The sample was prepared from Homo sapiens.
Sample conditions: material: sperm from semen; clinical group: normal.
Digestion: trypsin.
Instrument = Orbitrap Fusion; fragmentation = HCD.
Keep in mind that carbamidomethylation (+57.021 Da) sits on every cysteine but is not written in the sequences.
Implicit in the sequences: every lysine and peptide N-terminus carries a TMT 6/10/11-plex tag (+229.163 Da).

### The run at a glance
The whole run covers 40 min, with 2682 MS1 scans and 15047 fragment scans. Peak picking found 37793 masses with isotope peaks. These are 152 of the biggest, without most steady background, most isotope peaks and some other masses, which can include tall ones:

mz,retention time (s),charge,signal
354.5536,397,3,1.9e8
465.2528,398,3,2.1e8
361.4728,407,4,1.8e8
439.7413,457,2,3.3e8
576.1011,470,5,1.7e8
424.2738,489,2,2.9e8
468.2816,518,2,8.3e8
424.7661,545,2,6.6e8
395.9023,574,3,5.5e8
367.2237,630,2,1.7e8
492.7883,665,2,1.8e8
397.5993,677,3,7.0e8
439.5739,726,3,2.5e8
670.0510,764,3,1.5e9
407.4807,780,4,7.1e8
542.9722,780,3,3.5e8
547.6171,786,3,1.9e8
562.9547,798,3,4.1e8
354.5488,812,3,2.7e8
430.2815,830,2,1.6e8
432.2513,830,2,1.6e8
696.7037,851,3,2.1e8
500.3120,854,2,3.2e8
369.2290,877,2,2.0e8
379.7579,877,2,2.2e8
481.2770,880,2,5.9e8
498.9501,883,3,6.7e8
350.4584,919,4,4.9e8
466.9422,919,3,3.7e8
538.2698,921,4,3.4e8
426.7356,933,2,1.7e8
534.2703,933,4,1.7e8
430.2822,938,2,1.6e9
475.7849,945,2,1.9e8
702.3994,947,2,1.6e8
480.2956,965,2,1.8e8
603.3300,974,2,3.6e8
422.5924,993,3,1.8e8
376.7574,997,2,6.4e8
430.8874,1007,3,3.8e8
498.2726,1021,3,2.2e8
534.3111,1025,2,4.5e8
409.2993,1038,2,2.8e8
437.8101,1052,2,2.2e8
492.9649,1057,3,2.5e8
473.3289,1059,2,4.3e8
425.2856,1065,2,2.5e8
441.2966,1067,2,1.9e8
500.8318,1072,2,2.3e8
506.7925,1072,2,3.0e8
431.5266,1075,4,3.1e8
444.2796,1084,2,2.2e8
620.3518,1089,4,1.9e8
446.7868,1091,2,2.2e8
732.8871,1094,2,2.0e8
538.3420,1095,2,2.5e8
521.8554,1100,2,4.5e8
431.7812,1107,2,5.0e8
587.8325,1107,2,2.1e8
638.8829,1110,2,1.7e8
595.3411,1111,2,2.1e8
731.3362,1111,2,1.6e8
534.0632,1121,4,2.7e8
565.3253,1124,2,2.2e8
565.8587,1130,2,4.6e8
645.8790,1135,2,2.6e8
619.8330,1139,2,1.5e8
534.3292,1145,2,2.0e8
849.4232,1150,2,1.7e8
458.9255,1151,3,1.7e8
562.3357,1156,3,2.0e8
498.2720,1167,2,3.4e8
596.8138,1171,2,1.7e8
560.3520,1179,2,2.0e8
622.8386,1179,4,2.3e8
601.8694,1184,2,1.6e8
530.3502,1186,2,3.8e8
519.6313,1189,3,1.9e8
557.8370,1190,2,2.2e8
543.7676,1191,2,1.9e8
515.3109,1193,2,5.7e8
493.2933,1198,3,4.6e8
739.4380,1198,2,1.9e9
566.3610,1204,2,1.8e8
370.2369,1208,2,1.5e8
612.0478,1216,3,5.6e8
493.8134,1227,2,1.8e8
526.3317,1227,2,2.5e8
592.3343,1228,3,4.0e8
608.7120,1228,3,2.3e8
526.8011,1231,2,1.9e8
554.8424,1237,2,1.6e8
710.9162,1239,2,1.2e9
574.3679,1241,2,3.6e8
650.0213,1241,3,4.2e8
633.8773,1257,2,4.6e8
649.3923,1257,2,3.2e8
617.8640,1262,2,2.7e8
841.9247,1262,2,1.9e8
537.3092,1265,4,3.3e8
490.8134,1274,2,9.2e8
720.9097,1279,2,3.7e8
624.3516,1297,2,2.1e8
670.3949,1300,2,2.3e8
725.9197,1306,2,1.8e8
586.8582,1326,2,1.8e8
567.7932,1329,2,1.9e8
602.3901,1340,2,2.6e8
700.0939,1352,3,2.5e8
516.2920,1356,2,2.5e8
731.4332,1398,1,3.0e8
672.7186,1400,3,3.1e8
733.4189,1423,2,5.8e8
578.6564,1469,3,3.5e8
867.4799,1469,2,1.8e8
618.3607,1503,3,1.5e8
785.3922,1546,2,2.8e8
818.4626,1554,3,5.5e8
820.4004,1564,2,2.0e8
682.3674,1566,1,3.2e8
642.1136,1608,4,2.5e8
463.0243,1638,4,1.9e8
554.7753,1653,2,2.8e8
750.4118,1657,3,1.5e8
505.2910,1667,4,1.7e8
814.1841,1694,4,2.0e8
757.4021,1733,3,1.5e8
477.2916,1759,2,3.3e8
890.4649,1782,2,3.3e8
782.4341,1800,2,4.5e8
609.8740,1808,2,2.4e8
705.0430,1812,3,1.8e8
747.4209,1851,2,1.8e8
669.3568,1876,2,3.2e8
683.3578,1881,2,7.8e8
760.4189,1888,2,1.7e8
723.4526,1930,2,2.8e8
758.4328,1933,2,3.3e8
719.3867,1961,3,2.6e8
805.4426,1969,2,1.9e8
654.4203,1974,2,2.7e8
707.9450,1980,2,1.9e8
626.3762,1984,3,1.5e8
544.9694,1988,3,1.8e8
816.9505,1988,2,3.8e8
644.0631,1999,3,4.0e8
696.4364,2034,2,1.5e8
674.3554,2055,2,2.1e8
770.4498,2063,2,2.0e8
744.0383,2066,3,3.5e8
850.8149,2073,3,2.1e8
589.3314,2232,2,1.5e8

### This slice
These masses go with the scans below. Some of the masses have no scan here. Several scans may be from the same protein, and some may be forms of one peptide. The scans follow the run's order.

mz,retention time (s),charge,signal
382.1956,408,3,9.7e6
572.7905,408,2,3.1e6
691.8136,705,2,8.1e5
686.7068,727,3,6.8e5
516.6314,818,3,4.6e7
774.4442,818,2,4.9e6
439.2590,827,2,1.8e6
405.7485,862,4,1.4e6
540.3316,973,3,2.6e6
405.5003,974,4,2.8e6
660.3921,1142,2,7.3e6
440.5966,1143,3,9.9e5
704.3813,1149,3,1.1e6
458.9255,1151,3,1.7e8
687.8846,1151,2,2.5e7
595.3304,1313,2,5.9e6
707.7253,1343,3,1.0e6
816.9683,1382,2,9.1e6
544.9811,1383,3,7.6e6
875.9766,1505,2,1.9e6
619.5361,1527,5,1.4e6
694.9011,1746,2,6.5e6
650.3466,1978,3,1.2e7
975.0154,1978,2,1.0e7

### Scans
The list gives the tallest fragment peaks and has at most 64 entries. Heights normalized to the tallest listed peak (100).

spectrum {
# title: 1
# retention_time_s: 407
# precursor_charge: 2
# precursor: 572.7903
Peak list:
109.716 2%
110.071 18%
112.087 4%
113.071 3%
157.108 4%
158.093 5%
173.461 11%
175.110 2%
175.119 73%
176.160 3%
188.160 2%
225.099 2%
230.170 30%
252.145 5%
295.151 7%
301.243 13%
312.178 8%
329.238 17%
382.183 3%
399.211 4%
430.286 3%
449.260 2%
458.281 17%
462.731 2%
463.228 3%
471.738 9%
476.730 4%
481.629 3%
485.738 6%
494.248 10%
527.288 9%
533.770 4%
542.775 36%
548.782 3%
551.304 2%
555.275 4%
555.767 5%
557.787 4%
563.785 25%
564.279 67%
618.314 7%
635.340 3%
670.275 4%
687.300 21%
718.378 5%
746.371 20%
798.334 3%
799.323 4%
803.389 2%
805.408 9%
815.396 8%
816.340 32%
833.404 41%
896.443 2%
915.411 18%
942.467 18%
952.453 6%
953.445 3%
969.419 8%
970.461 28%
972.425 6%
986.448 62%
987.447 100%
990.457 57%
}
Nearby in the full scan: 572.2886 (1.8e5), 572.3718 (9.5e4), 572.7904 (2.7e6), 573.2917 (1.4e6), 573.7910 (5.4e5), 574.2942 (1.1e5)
Interpretation: VECQSHR (confidence 99%)
From: Proteasome subunit alpha type-7 (PSMA7, O14818)
Fragment ions: 110.071 immonium H | 112.087 immonium R-NH3 | 157.108 y1-H2O | 158.093 y1-NH3 | 175.119 y1 | 225.099 internal-SH | 230.170 tag ion | 295.151 y2-NH3 | 301.243 a1 | 312.178 y2 | 329.238 b1 | 382.183 y3-NH3 | 399.211 y3 | 430.286 a2 | 458.281 b2 | 476.730 b6-H2O^2+ | 485.738 b6^2+ | 563.785 precursor-H2O^2+ | 564.279 precursor-NH3^2+ | 618.314 b3 | 670.275 y5-NH3 | 687.300 y5 | 718.378 a4 | 746.371 b4 | 798.334 y6-H2O | 799.323 y6-NH3 | 805.408 a5 | 815.396 b5-H2O | 816.340 y6 | 833.404 b5 | 942.467 a6 | 952.453 b6-H2O | 953.445 b6-NH3 | 970.461 b6

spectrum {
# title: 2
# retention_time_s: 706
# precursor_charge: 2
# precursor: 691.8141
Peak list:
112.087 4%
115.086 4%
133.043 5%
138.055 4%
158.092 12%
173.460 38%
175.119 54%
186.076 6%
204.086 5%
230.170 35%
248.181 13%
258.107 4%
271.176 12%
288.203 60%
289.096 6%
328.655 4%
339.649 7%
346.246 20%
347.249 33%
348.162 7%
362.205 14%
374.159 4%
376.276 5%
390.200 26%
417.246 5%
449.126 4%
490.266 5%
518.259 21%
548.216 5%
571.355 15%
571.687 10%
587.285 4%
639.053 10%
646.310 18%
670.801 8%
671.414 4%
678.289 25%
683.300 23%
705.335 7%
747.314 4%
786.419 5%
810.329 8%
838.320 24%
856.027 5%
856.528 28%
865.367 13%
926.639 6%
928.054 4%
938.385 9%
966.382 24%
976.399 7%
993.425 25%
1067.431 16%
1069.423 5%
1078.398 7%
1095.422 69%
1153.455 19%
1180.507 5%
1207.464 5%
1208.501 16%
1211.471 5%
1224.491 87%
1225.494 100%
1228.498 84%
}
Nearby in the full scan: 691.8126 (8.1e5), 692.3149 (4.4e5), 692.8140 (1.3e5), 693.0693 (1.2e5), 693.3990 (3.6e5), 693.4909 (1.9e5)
Interpretation: CQCCQELR (confidence 99%)
From: Mucin-5AC (MUC5AC, P98088)
Fragment ions: 112.087 immonium R-NH3 | 133.043 immonium C(cam) | 158.092 y1-NH3 | 175.119 y1 | 230.170 tag ion | 258.107 internal-QE | 271.176 y2-NH3 | 288.203 y2 | 289.096 internal-QC | 362.205 a1 | 390.200 b1 | 417.246 y3 | 449.126 internal-QCC | 490.266 a2 | 518.259 b2 | 678.289 b3 | 683.300 precursor-NH3^2+ | 705.335 y5 | 810.329 a4 | 838.320 b4 | 865.367 y6 | 938.385 a5 | 966.382 b5 | 976.399 y7-NH3 | 993.425 y7 | 1067.431 a6 | 1078.398 b6-NH3 | 1095.422 b6 | 1180.507 a7 | 1208.501 b7

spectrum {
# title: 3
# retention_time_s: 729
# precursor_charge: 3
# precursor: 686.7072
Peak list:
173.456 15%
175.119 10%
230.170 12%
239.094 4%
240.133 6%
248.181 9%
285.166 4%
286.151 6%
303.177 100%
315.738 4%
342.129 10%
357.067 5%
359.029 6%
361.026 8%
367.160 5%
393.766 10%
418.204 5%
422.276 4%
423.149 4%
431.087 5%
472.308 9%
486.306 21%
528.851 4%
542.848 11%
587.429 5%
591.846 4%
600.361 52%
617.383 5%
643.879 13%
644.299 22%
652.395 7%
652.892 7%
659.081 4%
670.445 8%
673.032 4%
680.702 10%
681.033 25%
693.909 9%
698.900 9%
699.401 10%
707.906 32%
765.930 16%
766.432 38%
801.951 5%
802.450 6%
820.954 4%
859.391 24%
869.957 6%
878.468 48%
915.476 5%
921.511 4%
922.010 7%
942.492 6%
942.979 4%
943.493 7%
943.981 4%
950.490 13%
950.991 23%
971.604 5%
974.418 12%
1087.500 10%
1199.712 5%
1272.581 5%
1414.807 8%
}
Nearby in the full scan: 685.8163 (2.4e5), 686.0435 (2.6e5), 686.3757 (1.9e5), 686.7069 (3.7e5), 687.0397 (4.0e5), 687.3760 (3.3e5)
Interpretation: KAQGQLDSQPEDQR (confidence 99%)
From: Pleckstrin homology-like domain family B member 3 (PHLDB3, Q6NSJ2)
Fragment ions: 175.119 y1 | 230.170 tag ion | 285.166 y2-H2O | 286.151 y2-NH3 | 303.177 y2 | 342.129 internal-PED | 393.766 b3^2+ | 418.204 y3 | 422.276 b4^2+ | 486.306 b5^2+ | 542.848 b6^2+ | 587.429 b1 | 591.846 b7-NH3^2+ | 600.361 b7^2+ | 643.879 b8^2+ | 644.299 y5 | 680.702 precursor-H2O^3+ | 681.033 precursor-NH3^3+ | 698.900 b9-H2O^2+ | 699.401 b9-H2O^2+ isotope | 707.906 b9^2+ | 820.954 b11^2+ | 859.391 y7 | 869.957 b12-NH3^2+ | 878.468 b12^2+ | 942.492 b13^2+ | 971.604 b5 | 974.418 y8 | 1087.500 y9 | 1199.712 b7 | 1272.581 y11 | 1414.807 b9

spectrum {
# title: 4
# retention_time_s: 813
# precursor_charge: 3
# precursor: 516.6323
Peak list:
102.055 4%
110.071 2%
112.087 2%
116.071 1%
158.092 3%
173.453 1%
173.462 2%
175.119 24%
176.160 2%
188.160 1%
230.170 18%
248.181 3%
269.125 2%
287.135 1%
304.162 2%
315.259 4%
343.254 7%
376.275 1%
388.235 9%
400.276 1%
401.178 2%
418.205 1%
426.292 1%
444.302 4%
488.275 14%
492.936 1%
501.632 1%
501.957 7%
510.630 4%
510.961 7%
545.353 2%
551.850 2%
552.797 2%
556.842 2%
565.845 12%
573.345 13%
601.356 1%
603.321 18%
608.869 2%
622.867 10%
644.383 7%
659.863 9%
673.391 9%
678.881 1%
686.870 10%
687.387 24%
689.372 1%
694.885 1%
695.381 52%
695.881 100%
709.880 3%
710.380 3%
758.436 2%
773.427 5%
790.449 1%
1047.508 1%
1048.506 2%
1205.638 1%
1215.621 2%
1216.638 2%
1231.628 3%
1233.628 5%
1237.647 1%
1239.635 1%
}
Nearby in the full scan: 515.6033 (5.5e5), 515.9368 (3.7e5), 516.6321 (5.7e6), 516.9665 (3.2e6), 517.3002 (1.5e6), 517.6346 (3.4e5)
Interpretation: ITEAEKNER (confidence 99%)
From: Ezrin (EZR, P15311)
Fragment ions: 102.055 immonium E | 112.087 immonium R-NH3 | 158.092 y1-NH3 | 175.119 y1 | 230.170 tag ion | 287.135 y2-NH3 | 304.162 y2 | 315.259 a1 | 343.254 b1 | 388.235 y4^2+ | 401.178 y3-NH3 | 418.205 y3 | 426.292 b2-H2O | 444.302 b2 | 488.275 y6^2+ | 510.630 precursor-H2O^3+ | 510.961 precursor-NH3^3+ | 545.353 a3 | 552.797 y7^2+ | 556.842 b6-H2O^2+ | 565.845 b6^2+ | 573.345 b3 | 603.321 y8^2+ | 622.867 b7^2+ | 644.383 b4 | 678.881 b8-NH3^2+ | 687.387 b8^2+ | 758.436 y4-NH3 | 773.427 b5 | 1205.638 y8

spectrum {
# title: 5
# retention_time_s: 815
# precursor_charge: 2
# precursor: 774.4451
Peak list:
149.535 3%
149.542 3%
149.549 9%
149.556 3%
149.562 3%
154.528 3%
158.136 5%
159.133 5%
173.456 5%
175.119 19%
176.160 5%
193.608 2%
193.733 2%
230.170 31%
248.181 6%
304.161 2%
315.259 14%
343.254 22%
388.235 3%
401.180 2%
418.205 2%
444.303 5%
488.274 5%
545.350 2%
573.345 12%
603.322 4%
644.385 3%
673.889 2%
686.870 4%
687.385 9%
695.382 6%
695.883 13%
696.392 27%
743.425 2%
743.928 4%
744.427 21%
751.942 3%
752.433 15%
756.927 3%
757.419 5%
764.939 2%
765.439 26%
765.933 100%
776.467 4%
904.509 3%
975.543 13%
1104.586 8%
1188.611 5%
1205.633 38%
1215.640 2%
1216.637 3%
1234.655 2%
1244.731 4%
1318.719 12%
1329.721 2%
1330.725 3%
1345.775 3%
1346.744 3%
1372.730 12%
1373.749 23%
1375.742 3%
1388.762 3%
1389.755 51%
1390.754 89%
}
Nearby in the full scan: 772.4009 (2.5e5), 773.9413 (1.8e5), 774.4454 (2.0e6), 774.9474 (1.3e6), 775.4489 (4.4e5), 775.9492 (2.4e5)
Same neutral mass as scan 4, at another charge and at about the same time. Shared peaks include scan 4's b8^2+, y1, y2, y3, y4^2+, y6^2+, y8 and y8^2+.
Interpretation: ITEAEKNER (confidence 99%)
From: Ezrin (EZR, P15311)
Fragment ions: 175.119 y1 | 230.170 tag ion | 304.161 y2 | 315.259 a1 | 343.254 b1 | 388.235 y4^2+ | 401.180 y3-NH3 | 418.205 y3 | 444.303 b2 | 488.274 y6^2+ | 545.350 a3 | 573.345 b3 | 603.322 y8^2+ | 644.385 b4 | 687.385 b8^2+ | 765.439 precursor-H2O^2+ | 765.933 precursor-NH3^2+ | 904.509 y5 | 975.543 y6 | 1104.586 y7 | 1188.611 y8-NH3 | 1205.633 y8 | 1244.731 b7

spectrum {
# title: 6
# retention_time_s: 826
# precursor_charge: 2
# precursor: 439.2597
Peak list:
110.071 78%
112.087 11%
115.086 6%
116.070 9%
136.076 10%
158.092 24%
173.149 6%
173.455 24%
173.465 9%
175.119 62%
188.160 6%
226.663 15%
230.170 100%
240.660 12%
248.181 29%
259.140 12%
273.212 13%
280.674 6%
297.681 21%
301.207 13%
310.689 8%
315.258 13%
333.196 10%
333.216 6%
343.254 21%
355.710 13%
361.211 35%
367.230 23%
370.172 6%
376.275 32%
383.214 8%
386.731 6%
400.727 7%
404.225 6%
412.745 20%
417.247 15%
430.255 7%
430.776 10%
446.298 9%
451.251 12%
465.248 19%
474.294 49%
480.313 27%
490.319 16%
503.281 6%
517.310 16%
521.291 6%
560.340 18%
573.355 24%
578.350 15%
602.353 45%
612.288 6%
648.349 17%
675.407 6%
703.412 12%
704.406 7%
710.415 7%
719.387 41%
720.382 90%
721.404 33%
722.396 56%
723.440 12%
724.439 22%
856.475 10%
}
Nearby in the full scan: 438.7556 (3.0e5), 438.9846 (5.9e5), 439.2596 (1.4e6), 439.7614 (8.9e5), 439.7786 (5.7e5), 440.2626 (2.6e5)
Interpretation: no peptide assigned

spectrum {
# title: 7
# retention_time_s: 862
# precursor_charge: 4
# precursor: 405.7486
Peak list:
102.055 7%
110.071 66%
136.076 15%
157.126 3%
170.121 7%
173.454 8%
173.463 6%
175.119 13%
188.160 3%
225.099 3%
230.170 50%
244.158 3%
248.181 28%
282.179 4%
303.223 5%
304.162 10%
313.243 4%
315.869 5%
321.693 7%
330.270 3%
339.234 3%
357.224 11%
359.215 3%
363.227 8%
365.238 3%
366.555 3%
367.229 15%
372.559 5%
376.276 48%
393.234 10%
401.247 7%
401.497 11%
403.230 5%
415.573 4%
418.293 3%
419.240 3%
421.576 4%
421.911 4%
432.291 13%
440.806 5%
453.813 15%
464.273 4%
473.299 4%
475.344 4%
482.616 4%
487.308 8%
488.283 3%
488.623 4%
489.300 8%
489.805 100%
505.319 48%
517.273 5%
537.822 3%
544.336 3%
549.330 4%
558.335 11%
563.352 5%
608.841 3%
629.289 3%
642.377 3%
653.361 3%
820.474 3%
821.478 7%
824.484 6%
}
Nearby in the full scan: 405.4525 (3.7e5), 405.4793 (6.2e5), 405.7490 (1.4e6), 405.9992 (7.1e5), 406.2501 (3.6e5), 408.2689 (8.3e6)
Interpretation: YLKDHEK (confidence 60%); YKLDHEK (confidence 35%)
The fragments do not clearly separate these candidates.
From: Mitochondrial adenyl nucleotide antiporter SLC25A24 (SLC25A24, Q6NUK1), if the peptide is right
Fragment ions (best match): 102.055 immonium E | 110.071 immonium H | 136.076 immonium Y | 230.170 tag ion | 244.158 y2-H2O^2+ | 321.693 y3^2+ | 365.238 a1 | 372.559 b5^3+ | 376.276 y1 | 393.234 b1 | 401.247 precursor-H2O^4+ | 401.497 precursor-H2O^4+ isotope | 415.573 b6^3+ | 432.291 b3^2+ | 487.308 y2-H2O | 489.805 b4^2+ | 505.319 y2 | 549.330 b5-H2O^2+ | 558.335 b5^2+ | 642.377 y3

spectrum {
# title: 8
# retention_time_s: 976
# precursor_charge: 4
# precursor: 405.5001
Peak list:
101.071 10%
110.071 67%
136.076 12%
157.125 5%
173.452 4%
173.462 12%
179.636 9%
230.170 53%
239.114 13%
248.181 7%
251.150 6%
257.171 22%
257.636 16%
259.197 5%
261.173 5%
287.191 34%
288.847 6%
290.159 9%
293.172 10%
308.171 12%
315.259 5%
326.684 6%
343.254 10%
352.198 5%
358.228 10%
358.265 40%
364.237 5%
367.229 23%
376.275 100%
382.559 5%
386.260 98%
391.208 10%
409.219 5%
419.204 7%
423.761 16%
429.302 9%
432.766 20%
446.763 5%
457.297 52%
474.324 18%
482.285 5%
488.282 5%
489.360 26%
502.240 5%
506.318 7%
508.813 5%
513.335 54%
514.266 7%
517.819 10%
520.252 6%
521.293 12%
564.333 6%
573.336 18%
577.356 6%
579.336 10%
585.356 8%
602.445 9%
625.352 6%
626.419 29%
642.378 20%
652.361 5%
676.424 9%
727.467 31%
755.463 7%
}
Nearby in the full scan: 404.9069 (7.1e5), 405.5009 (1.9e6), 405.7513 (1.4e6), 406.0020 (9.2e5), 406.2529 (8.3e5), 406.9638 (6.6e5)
Interpretation: GVAQGLHTLHK (confidence 99%)
From: Serine/threonine-protein kinase 31 (STK31, Q9BXU1)
Fragment ions: 101.071 immonium Q | 110.071 immonium H | 230.170 tag ion | 239.114 internal-HT | 251.150 internal-LH | 257.171 y2^2+ | 259.197 a1 | 287.191 b1 | 288.847 y5^3+ | 308.171 internal-GLH | 352.198 internal-LHT | 358.265 a2 | 364.237 y4^2+ | 376.275 y1 | 386.260 b2 | 409.219 internal-GLHT | 423.761 y5-H2O^2+ | 429.302 a3 | 432.766 y5^2+ | 446.763 b7^2+ | 457.297 b3 | 488.282 b8-H2O^2+ | 508.813 y7-H2O^2+ | 513.335 y2 | 517.819 y7^2+ | 573.336 y8-NH3^2+ | 585.356 b4 | 625.352 b5-NH3 | 626.419 y3 | 642.378 b5 | 727.467 y4 | 755.463 b6

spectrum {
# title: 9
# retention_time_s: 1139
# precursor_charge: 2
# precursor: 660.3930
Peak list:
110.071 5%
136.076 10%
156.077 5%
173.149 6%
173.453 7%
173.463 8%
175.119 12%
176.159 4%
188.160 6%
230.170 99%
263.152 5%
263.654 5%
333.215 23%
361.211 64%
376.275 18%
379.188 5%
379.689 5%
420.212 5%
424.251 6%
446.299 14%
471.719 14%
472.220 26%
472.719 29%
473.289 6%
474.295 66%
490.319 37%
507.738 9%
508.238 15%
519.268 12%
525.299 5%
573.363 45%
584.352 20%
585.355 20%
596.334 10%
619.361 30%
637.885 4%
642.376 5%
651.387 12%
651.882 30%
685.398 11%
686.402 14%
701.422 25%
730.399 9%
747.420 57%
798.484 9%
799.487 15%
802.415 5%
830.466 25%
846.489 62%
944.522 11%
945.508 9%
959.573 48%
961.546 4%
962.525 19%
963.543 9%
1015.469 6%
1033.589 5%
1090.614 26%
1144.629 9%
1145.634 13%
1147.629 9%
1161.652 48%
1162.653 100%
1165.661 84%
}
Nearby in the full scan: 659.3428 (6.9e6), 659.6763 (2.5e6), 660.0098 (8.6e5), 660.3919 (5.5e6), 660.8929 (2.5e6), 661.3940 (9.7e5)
Interpretation: MIVQENK (confidence 99%)
From: Armadillo repeat-containing protein 6 (ARMC6, Q6NXE6)
Fragment ions: 230.170 tag ion | 333.215 a1 | 361.211 b1 | 376.275 y1 | 446.299 a2 | 473.289 y2-NH3 | 474.295 b2 | 490.319 y2 | 573.363 b3 | 619.361 y3 | 651.387 precursor-H2O^2+ | 651.882 precursor-NH3^2+ | 701.422 b4 | 730.399 y4-NH3 | 747.420 y4 | 830.466 b5 | 846.489 y5 | 959.573 y6

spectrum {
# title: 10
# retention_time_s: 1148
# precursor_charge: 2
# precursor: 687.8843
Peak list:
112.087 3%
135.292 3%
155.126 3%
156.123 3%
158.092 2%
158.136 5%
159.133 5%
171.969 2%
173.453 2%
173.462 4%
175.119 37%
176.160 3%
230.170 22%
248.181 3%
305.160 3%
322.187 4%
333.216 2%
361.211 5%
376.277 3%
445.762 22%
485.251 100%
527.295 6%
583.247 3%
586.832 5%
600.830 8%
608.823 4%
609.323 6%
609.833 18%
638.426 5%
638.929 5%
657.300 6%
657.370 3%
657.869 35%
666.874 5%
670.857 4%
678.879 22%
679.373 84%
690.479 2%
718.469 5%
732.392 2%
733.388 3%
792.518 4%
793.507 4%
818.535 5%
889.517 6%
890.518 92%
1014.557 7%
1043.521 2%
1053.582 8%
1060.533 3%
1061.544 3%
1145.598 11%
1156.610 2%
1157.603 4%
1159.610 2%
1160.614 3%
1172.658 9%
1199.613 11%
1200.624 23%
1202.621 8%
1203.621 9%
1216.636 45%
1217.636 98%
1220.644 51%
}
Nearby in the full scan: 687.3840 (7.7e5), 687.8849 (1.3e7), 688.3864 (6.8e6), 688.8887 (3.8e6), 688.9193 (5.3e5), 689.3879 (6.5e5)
Interpretation: MKGDYFR (confidence 98%)
From: 14-3-3 protein beta/alpha (YWHAB, P31946) (or a close relative)
Fragment ions: 112.087 immonium R-NH3 | 158.092 y1-NH3 | 175.119 y1 | 230.170 tag ion | 305.160 y2-NH3 | 322.187 y2 | 333.216 a1 | 361.211 b1 | 445.762 b4^2+ | 485.251 y3 | 527.295 b5^2+ | 583.247 y4-NH3 | 600.830 b6^2+ | 657.300 y5 | 678.879 precursor-H2O^2+ | 679.373 precursor-NH3^2+ | 690.479 a2 | 718.469 b2 | 890.518 b4 | 1014.557 y6 | 1053.582 b5

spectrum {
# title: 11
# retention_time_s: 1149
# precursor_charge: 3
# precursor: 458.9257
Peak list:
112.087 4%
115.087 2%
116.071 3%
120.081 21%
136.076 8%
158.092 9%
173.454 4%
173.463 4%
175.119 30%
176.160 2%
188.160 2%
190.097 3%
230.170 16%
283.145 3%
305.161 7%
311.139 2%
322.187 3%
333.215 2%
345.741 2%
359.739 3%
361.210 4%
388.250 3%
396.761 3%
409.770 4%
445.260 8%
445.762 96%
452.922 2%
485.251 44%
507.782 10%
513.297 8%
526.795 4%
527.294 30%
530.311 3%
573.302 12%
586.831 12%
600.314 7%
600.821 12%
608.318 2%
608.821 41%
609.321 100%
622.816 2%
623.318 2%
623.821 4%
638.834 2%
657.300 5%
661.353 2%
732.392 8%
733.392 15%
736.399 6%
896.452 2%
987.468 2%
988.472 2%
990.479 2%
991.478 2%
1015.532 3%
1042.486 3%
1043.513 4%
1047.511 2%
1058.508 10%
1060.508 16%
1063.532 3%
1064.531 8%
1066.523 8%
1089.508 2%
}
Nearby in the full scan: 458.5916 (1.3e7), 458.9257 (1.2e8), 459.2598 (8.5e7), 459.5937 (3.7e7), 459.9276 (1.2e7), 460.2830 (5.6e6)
The same neutral mass as scan 10, at another charge and at about the same time. The peaks in common include scan 10's b1, b4^2+, b5^2+, y1, y2, y3 and y5.
Interpretation: MKGDYFR (confidence 99%)
From: 14-3-3 protein beta/alpha (YWHAB, P31946) (or a close relative)
Fragment ions: 112.087 immonium R-NH3 | 120.081 immonium F | 136.076 immonium Y | 158.092 y1-NH3 | 175.119 y1 | 230.170 tag ion | 283.145 internal-YF-CO | 305.161 y2-NH3 | 311.139 internal-YF | 322.187 y2 | 333.215 a1 | 359.739 b2^2+ | 361.210 b1 | 388.250 b3^2+ | 445.762 b4^2+ | 452.922 precursor-H2O^3+ | 485.251 y3 | 507.782 y6^2+ | 527.294 b5^2+ | 530.311 internal-KGD | 657.300 y5

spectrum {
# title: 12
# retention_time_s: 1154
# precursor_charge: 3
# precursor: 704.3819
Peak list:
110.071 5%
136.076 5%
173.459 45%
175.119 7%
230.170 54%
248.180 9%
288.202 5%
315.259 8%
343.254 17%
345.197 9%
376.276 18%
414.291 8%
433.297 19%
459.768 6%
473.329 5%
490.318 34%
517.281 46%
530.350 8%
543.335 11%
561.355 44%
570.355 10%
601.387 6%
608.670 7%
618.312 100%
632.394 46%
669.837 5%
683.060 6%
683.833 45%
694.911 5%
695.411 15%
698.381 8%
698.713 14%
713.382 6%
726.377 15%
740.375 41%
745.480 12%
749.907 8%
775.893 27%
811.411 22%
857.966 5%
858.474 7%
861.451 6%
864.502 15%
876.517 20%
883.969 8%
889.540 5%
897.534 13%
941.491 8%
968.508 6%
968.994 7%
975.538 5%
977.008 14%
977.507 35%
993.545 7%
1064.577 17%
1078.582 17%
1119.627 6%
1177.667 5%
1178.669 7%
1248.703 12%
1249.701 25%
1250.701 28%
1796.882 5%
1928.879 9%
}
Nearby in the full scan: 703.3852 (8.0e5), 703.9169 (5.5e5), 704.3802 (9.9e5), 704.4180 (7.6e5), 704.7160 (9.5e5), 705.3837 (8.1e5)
Interpretation: DSKEDSDMLAAGGK (confidence 99%)
From: Reticulon-4 (RTN4, Q9NQC3)
Fragment ions: 230.170 tag ion | 345.197 b1 | 376.276 y1 | 433.297 y2 | 459.768 b4^2+ | 490.318 y3 | 517.281 b5^2+ | 561.355 y4 | 618.312 b7^2+ | 632.394 y5 | 683.833 b8^2+ | 698.381 precursor-H2O^3+ | 698.713 precursor-H2O^3+ isotope | 740.375 b9^2+ | 745.480 y6 | 775.893 b10^2+ | 811.411 b11^2+ | 876.517 y7 | 883.969 y13^2+ | 1078.582 y9
Likely co-fragmented peptide: LAESGSSLGK/2 at m/z 703.92, with 414.291 b2 | 543.335 b3 | 861.451 b7 | 864.502 y7 | 993.545 y8 | 1064.577 y9

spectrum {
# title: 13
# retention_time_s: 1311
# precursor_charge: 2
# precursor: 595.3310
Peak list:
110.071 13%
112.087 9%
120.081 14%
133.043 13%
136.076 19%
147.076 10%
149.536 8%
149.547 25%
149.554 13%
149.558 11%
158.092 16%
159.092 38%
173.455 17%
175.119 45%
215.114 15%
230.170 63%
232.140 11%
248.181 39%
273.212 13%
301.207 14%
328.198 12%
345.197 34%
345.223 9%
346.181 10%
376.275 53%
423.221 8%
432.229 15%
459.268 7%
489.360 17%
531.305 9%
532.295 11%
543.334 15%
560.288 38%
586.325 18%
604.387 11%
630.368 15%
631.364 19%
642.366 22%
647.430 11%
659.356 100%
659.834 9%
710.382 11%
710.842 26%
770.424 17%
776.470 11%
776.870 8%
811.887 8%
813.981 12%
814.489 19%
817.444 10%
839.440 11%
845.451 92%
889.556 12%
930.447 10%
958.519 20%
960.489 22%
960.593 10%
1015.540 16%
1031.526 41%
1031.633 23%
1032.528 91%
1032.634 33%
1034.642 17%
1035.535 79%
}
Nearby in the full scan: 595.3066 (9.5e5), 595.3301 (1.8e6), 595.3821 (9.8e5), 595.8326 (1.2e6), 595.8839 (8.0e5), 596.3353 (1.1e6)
Interpretation: N[Deamidated]SQVWLGR (confidence 99%)
From: Kallikrein-2 (KLK2, P20151)
Fragment ions: 112.087 immonium R-NH3 | 158.092 y1-NH3 | 159.092 immonium W | 175.119 y1 | 215.114 y2-NH3 | 230.170 tag ion | 232.140 y2 | 328.198 y3-NH3 | 345.197 b1 | 345.223 y3 | 432.229 b2 | 531.305 y4 | 532.295 a3 | 560.288 b3 | 586.325 precursor-H2O^2+ | 630.368 y5 | 631.364 a4 | 659.356 b4 | 958.519 b6 | 1015.540 b7

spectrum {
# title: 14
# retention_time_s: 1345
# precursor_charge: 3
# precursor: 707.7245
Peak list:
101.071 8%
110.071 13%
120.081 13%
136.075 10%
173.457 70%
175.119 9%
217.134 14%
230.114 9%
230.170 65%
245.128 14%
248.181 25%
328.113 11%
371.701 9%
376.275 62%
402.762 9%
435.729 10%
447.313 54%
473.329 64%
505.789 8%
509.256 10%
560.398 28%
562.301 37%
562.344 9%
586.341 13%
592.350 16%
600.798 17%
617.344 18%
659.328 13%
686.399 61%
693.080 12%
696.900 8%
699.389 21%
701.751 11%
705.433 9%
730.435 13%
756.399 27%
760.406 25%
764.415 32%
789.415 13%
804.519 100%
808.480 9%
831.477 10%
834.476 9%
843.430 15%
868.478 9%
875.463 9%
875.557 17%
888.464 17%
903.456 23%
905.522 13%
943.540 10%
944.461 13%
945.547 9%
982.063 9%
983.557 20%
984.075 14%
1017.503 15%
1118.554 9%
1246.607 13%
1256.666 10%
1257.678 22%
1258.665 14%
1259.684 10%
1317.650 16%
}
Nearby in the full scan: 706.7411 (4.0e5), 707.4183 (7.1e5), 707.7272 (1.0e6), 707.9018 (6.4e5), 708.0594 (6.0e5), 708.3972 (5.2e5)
Interpretation: STGSPTQETQAPFIAK (confidence 99%)
From: Isoform 2 of Zinc finger protein 185 (ZNF185, O15231-2)
Fragment ions: 101.071 immonium Q | 120.081 immonium F | 230.170 tag ion | 376.275 y1 | 402.762 y5^2+ | 447.313 y2 | 560.398 y3 | 562.301 b4 | 760.406 b6 | 804.519 y5 | 875.557 y6 | 888.464 b7 | 1017.503 b8 | 1118.554 b9 | 1246.607 b10 | 1317.650 b11

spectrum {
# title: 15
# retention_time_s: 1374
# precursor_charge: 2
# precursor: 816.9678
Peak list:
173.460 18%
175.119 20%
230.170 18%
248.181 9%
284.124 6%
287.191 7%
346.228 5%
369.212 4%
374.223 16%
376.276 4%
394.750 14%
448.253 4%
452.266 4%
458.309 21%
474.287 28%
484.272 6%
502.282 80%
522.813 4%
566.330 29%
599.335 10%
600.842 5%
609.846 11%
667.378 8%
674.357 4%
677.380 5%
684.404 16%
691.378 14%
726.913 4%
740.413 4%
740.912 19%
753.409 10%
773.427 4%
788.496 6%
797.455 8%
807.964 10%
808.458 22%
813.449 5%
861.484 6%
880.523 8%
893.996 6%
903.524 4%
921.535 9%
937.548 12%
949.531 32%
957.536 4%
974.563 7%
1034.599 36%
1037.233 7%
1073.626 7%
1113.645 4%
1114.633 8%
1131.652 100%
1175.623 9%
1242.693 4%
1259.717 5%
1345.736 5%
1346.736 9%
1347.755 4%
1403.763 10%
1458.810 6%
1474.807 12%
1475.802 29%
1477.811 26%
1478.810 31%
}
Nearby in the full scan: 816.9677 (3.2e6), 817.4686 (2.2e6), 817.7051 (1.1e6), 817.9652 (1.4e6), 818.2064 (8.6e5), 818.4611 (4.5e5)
Interpretation: GSQPPGPVPEGLIR (confidence 99%)
From: Glutathione S-transferase omega-2 (GSTO2, Q9H4Y5)
Fragment ions: 175.119 y1 | 230.170 tag ion | 284.124 internal-PEG | 287.191 b1 | 346.228 a2 | 374.223 b2 | 448.253 internal-PPGPV | 458.309 y4 | 474.287 a3 | 484.272 b3-H2O | 502.282 b3 | 566.330 y11^2+ | 599.335 b4 | 667.378 y6-NH3 | 684.404 y6 | 753.409 b6 | 807.964 precursor-H2O^2+ | 808.458 precursor-NH3^2+ | 880.523 y8 | 921.535 a8 | 937.548 y9 | 949.531 b8 | 1034.599 y10 | 1113.645 y11-H2O | 1114.633 y11-NH3 | 1131.652 y11 | 1175.623 b10 | 1242.693 y12-NH3 | 1259.717 y12 | 1345.736 b12 | 1346.736 y13 | 1458.810 b13

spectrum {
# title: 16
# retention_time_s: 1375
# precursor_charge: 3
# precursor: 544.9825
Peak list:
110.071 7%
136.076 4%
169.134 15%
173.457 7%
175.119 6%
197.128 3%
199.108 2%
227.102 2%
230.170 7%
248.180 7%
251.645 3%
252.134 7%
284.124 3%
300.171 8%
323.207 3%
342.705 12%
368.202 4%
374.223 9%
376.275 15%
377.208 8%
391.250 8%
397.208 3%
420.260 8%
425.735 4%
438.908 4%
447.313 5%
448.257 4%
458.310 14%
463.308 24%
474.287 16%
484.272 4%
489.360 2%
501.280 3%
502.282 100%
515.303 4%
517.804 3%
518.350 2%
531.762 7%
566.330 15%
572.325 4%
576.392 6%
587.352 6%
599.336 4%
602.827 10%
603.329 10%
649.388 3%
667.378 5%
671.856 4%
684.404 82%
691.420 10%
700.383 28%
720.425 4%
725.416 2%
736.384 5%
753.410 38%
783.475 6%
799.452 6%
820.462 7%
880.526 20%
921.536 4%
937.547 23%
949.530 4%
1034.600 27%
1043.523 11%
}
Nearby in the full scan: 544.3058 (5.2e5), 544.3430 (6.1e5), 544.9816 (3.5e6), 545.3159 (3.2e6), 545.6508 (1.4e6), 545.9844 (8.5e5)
The same neutral mass as scan 15, at another charge and at about the same time. Shared peaks include that scan's b8, y1, y4, y6, y8, y9, y10 and y11^2+.
Interpretation: GSQPPGPVPEGLIR (confidence 99%)
From: Glutathione S-transferase omega-2 (GSTO2, Q9H4Y5)
Fragment ions: 169.134 internal-PV-CO | 175.119 y1 | 197.128 internal-PV | 199.108 internal-PE-CO | 227.102 internal-PE | 230.170 tag ion | 252.134 internal-PPG | 284.124 internal-PEG | 342.705 y6^2+ | 374.223 b2 | 397.208 internal-PEGL | 448.257 internal-PPGPV | 458.310 y4 | 474.287 a3 | 484.272 b3-H2O | 502.282 b3 | 517.804 y10^2+ | 566.330 y11^2+ | 587.352 y5 | 599.336 b4 | 667.378 y6-NH3 | 684.404 y6 | 725.416 a6 | 736.384 b6-NH3 | 753.410 b6 | 783.475 y7 | 880.526 y8 | 921.536 a8 | 937.547 y9 | 949.530 b8 | 1034.600 y10

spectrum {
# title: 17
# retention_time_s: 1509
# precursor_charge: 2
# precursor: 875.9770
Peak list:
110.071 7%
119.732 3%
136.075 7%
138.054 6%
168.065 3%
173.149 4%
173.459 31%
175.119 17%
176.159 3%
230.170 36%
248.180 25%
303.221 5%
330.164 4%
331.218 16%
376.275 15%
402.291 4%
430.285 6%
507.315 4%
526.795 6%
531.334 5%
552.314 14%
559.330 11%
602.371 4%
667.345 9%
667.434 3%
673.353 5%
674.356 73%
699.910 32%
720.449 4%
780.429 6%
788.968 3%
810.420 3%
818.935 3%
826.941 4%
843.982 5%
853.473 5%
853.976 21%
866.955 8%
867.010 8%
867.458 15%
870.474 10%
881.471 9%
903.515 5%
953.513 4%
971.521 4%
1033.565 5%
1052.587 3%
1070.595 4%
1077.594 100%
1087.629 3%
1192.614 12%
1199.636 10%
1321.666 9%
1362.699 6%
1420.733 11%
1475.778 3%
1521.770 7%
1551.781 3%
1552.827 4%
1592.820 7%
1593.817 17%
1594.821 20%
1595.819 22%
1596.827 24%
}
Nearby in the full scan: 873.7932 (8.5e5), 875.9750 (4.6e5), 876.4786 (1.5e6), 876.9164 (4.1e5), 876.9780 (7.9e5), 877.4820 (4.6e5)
Interpretation: TVEDPVTVEYITR (confidence 99%)
From: Proteasome subunit alpha type-7 (PSMA7, O14818) (or a close relative)
Fragment ions: 136.075 immonium Y | 175.119 y1 | 230.170 tag ion | 303.221 a1 | 330.164 internal-TVE | 331.218 b1 | 402.291 a2 | 430.285 b2 | 531.334 a3 | 552.314 y4 | 559.330 b3 | 674.356 b4 | 780.429 y6 | 867.458 precursor-NH3^2+ | 870.474 b6 | 881.471 y7 | 953.513 b7-H2O | 971.521 b7 | 1052.587 b8-H2O | 1070.595 b8 | 1077.594 y9 | 1192.614 y10 | 1199.636 b9 | 1321.666 y11 | 1362.699 b10 | 1420.733 y12 | 1475.778 b11

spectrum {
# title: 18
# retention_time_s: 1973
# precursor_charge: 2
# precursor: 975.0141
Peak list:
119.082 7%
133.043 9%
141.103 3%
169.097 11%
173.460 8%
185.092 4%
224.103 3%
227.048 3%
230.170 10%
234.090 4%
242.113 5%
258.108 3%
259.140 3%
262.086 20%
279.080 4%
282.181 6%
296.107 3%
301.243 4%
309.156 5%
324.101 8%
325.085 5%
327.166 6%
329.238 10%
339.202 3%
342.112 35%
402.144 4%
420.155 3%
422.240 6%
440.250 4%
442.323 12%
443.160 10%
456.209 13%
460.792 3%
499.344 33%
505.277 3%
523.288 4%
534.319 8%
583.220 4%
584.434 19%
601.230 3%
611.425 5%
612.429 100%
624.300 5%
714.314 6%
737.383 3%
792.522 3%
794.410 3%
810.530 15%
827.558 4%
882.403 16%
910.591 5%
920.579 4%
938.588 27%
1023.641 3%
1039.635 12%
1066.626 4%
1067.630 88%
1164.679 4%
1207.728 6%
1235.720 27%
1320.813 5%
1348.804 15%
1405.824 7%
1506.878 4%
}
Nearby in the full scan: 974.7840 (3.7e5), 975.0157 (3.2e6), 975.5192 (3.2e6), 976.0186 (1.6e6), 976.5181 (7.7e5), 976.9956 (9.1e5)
Interpretation: VLGLPTQEPALGTTCY (confidence 99%)
From: Kallikrein-2 (KLK2, P20151)
Fragment ions: 133.043 immonium C(cam) | 141.103 internal-PA-CO | 169.097 internal-PA | 230.170 tag ion | 234.090 internal-TC-CO | 258.108 internal-QE | 262.086 internal-TC | 282.181 internal-PAL | 301.243 a1 | 309.156 internal-PTQ-H2O | 324.101 y2-H2O | 327.166 internal-PTQ | 329.238 b1 | 339.202 internal-PALG | 342.112 y2 | 420.155 internal-GTTC | 440.250 internal-LPTQ | 442.323 b2 | 443.160 y3 | 456.209 internal-PTQE | 499.344 b3 | 583.220 y5-H2O | 584.434 a4 | 601.230 y5 | 612.429 b4 | 624.300 internal-PTQEPA | 714.314 y6 | 792.522 b6-H2O | 810.530 b6 | 882.403 y8 | 910.591 a7 | 920.579 b7-H2O | 938.588 b7 | 1039.635 a8 | 1067.630 b8 | 1164.679 b9 | 1207.728 a10 | 1235.720 b10 | 1320.813 a11 | 1348.804 b11 | 1405.824 b12 | 1506.878 b13

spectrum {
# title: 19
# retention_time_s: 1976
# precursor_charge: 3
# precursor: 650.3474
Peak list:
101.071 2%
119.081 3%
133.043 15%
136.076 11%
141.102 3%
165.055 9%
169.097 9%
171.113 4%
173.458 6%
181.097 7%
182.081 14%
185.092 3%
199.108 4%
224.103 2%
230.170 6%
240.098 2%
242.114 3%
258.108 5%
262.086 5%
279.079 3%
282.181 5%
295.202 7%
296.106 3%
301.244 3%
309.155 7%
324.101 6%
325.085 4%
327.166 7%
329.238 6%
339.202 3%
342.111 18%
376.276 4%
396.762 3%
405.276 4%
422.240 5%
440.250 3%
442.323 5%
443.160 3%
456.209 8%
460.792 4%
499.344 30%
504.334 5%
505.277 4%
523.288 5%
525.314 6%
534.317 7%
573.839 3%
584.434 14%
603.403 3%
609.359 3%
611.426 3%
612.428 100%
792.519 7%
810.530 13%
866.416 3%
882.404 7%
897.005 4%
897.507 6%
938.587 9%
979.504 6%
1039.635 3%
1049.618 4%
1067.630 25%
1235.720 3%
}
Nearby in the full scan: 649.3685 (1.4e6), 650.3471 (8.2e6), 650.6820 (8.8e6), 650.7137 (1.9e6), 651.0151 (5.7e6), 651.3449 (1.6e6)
Same neutral mass as scan 18, in a different charge state and at about the same time. The peaks in common include that scan's b4, b6, b7, b8, b10, y2, y3 and y8.
Interpretation: VLGLPTQEPALGTTCY (confidence 99%)
From: Kallikrein-2 (KLK2, P20151)
Fragment ions: 101.071 immonium Q | 133.043 immonium C(cam) | 136.076 immonium Y | 141.102 internal-PA-CO | 169.097 internal-PA | 171.113 internal-LG | 181.097 internal-PT-H2O | 182.081 y1 | 199.108 internal-PT | 230.170 tag ion | 240.098 internal-QE-H2O | 258.108 internal-QE | 262.086 internal-TC | 282.181 internal-PAL | 301.244 a1 | 309.155 internal-PTQ-H2O | 324.101 y2-H2O | 327.166 internal-PTQ | 329.238 b1 | 339.202 internal-PALG | 342.111 y2 | 440.250 internal-LPTQ | 442.323 b2 | 443.160 y3 | 456.209 internal-PTQE | 499.344 b3 | 584.434 a4 | 612.428 b4 | 792.519 b6-H2O | 810.530 b6 | 882.404 y8 | 938.587 b7 | 1039.635 a8 | 1049.618 b8-H2O | 1067.630 b8 | 1235.720 b10

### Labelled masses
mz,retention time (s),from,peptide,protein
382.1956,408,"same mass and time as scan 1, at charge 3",VECQSHR,PSMA7
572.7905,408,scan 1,VECQSHR,PSMA7
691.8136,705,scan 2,CQCCQELR,MUC5AC
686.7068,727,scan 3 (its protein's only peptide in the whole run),KAQGQLDSQPEDQR,PHLDB3 (rests on one peptide)
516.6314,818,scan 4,ITEAEKNER,EZR
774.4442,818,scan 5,ITEAEKNER,EZR
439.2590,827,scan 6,unknown,-
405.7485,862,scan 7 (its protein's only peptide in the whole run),YLKDHEK (uncertain),"SLC25A24, if the peptide is right (rests on one peptide)"
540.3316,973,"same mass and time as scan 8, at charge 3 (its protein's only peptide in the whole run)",GVAQGLHTLHK,STK31 (rests on one peptide)
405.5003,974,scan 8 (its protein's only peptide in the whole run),GVAQGLHTLHK,STK31 (rests on one peptide)
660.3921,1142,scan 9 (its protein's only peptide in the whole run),MIVQENK,ARMC6 (rests on one peptide)
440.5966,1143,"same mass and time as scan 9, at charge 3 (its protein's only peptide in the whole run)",MIVQENK,ARMC6 (rests on one peptide)
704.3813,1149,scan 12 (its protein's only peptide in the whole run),DSKEDSDMLAAGGK,RTN4 (rests on one peptide)
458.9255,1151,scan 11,MKGDYFR,YWHAB (or a close relative)
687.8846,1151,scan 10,MKGDYFR,YWHAB (or a close relative)
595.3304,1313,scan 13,N[Deamidated]SQVWLGR,KLK2
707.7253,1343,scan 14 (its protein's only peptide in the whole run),STGSPTQETQAPFIAK,ZNF185 (rests on one peptide)
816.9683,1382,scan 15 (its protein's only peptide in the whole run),GSQPPGPVPEGLIR,GSTO2 (rests on one peptide)
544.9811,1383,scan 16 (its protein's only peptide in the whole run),GSQPPGPVPEGLIR,GSTO2 (rests on one peptide)
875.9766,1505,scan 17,TVEDPVTVEYITR,PSMA7 (or a close relative)
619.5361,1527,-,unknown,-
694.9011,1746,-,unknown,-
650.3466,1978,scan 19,VLGLPTQEPALGTTCY,KLK2
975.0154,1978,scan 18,VLGLPTQEPALGTTCY,KLK2

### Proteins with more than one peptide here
- Scans 1 and 17: 2 peptides of Proteasome subunit alpha type-7 (PSMA7, O14818). These scans cover residues 89-95 and 97-109 of its 248 residues. 1 of the peptides could also come from a close relative.
- Scans 13, 18 and 19: 2 peptides of Kallikrein-2 (KLK2, P20151). These scans cover residues 70-77 and 138-153 of its 261 residues.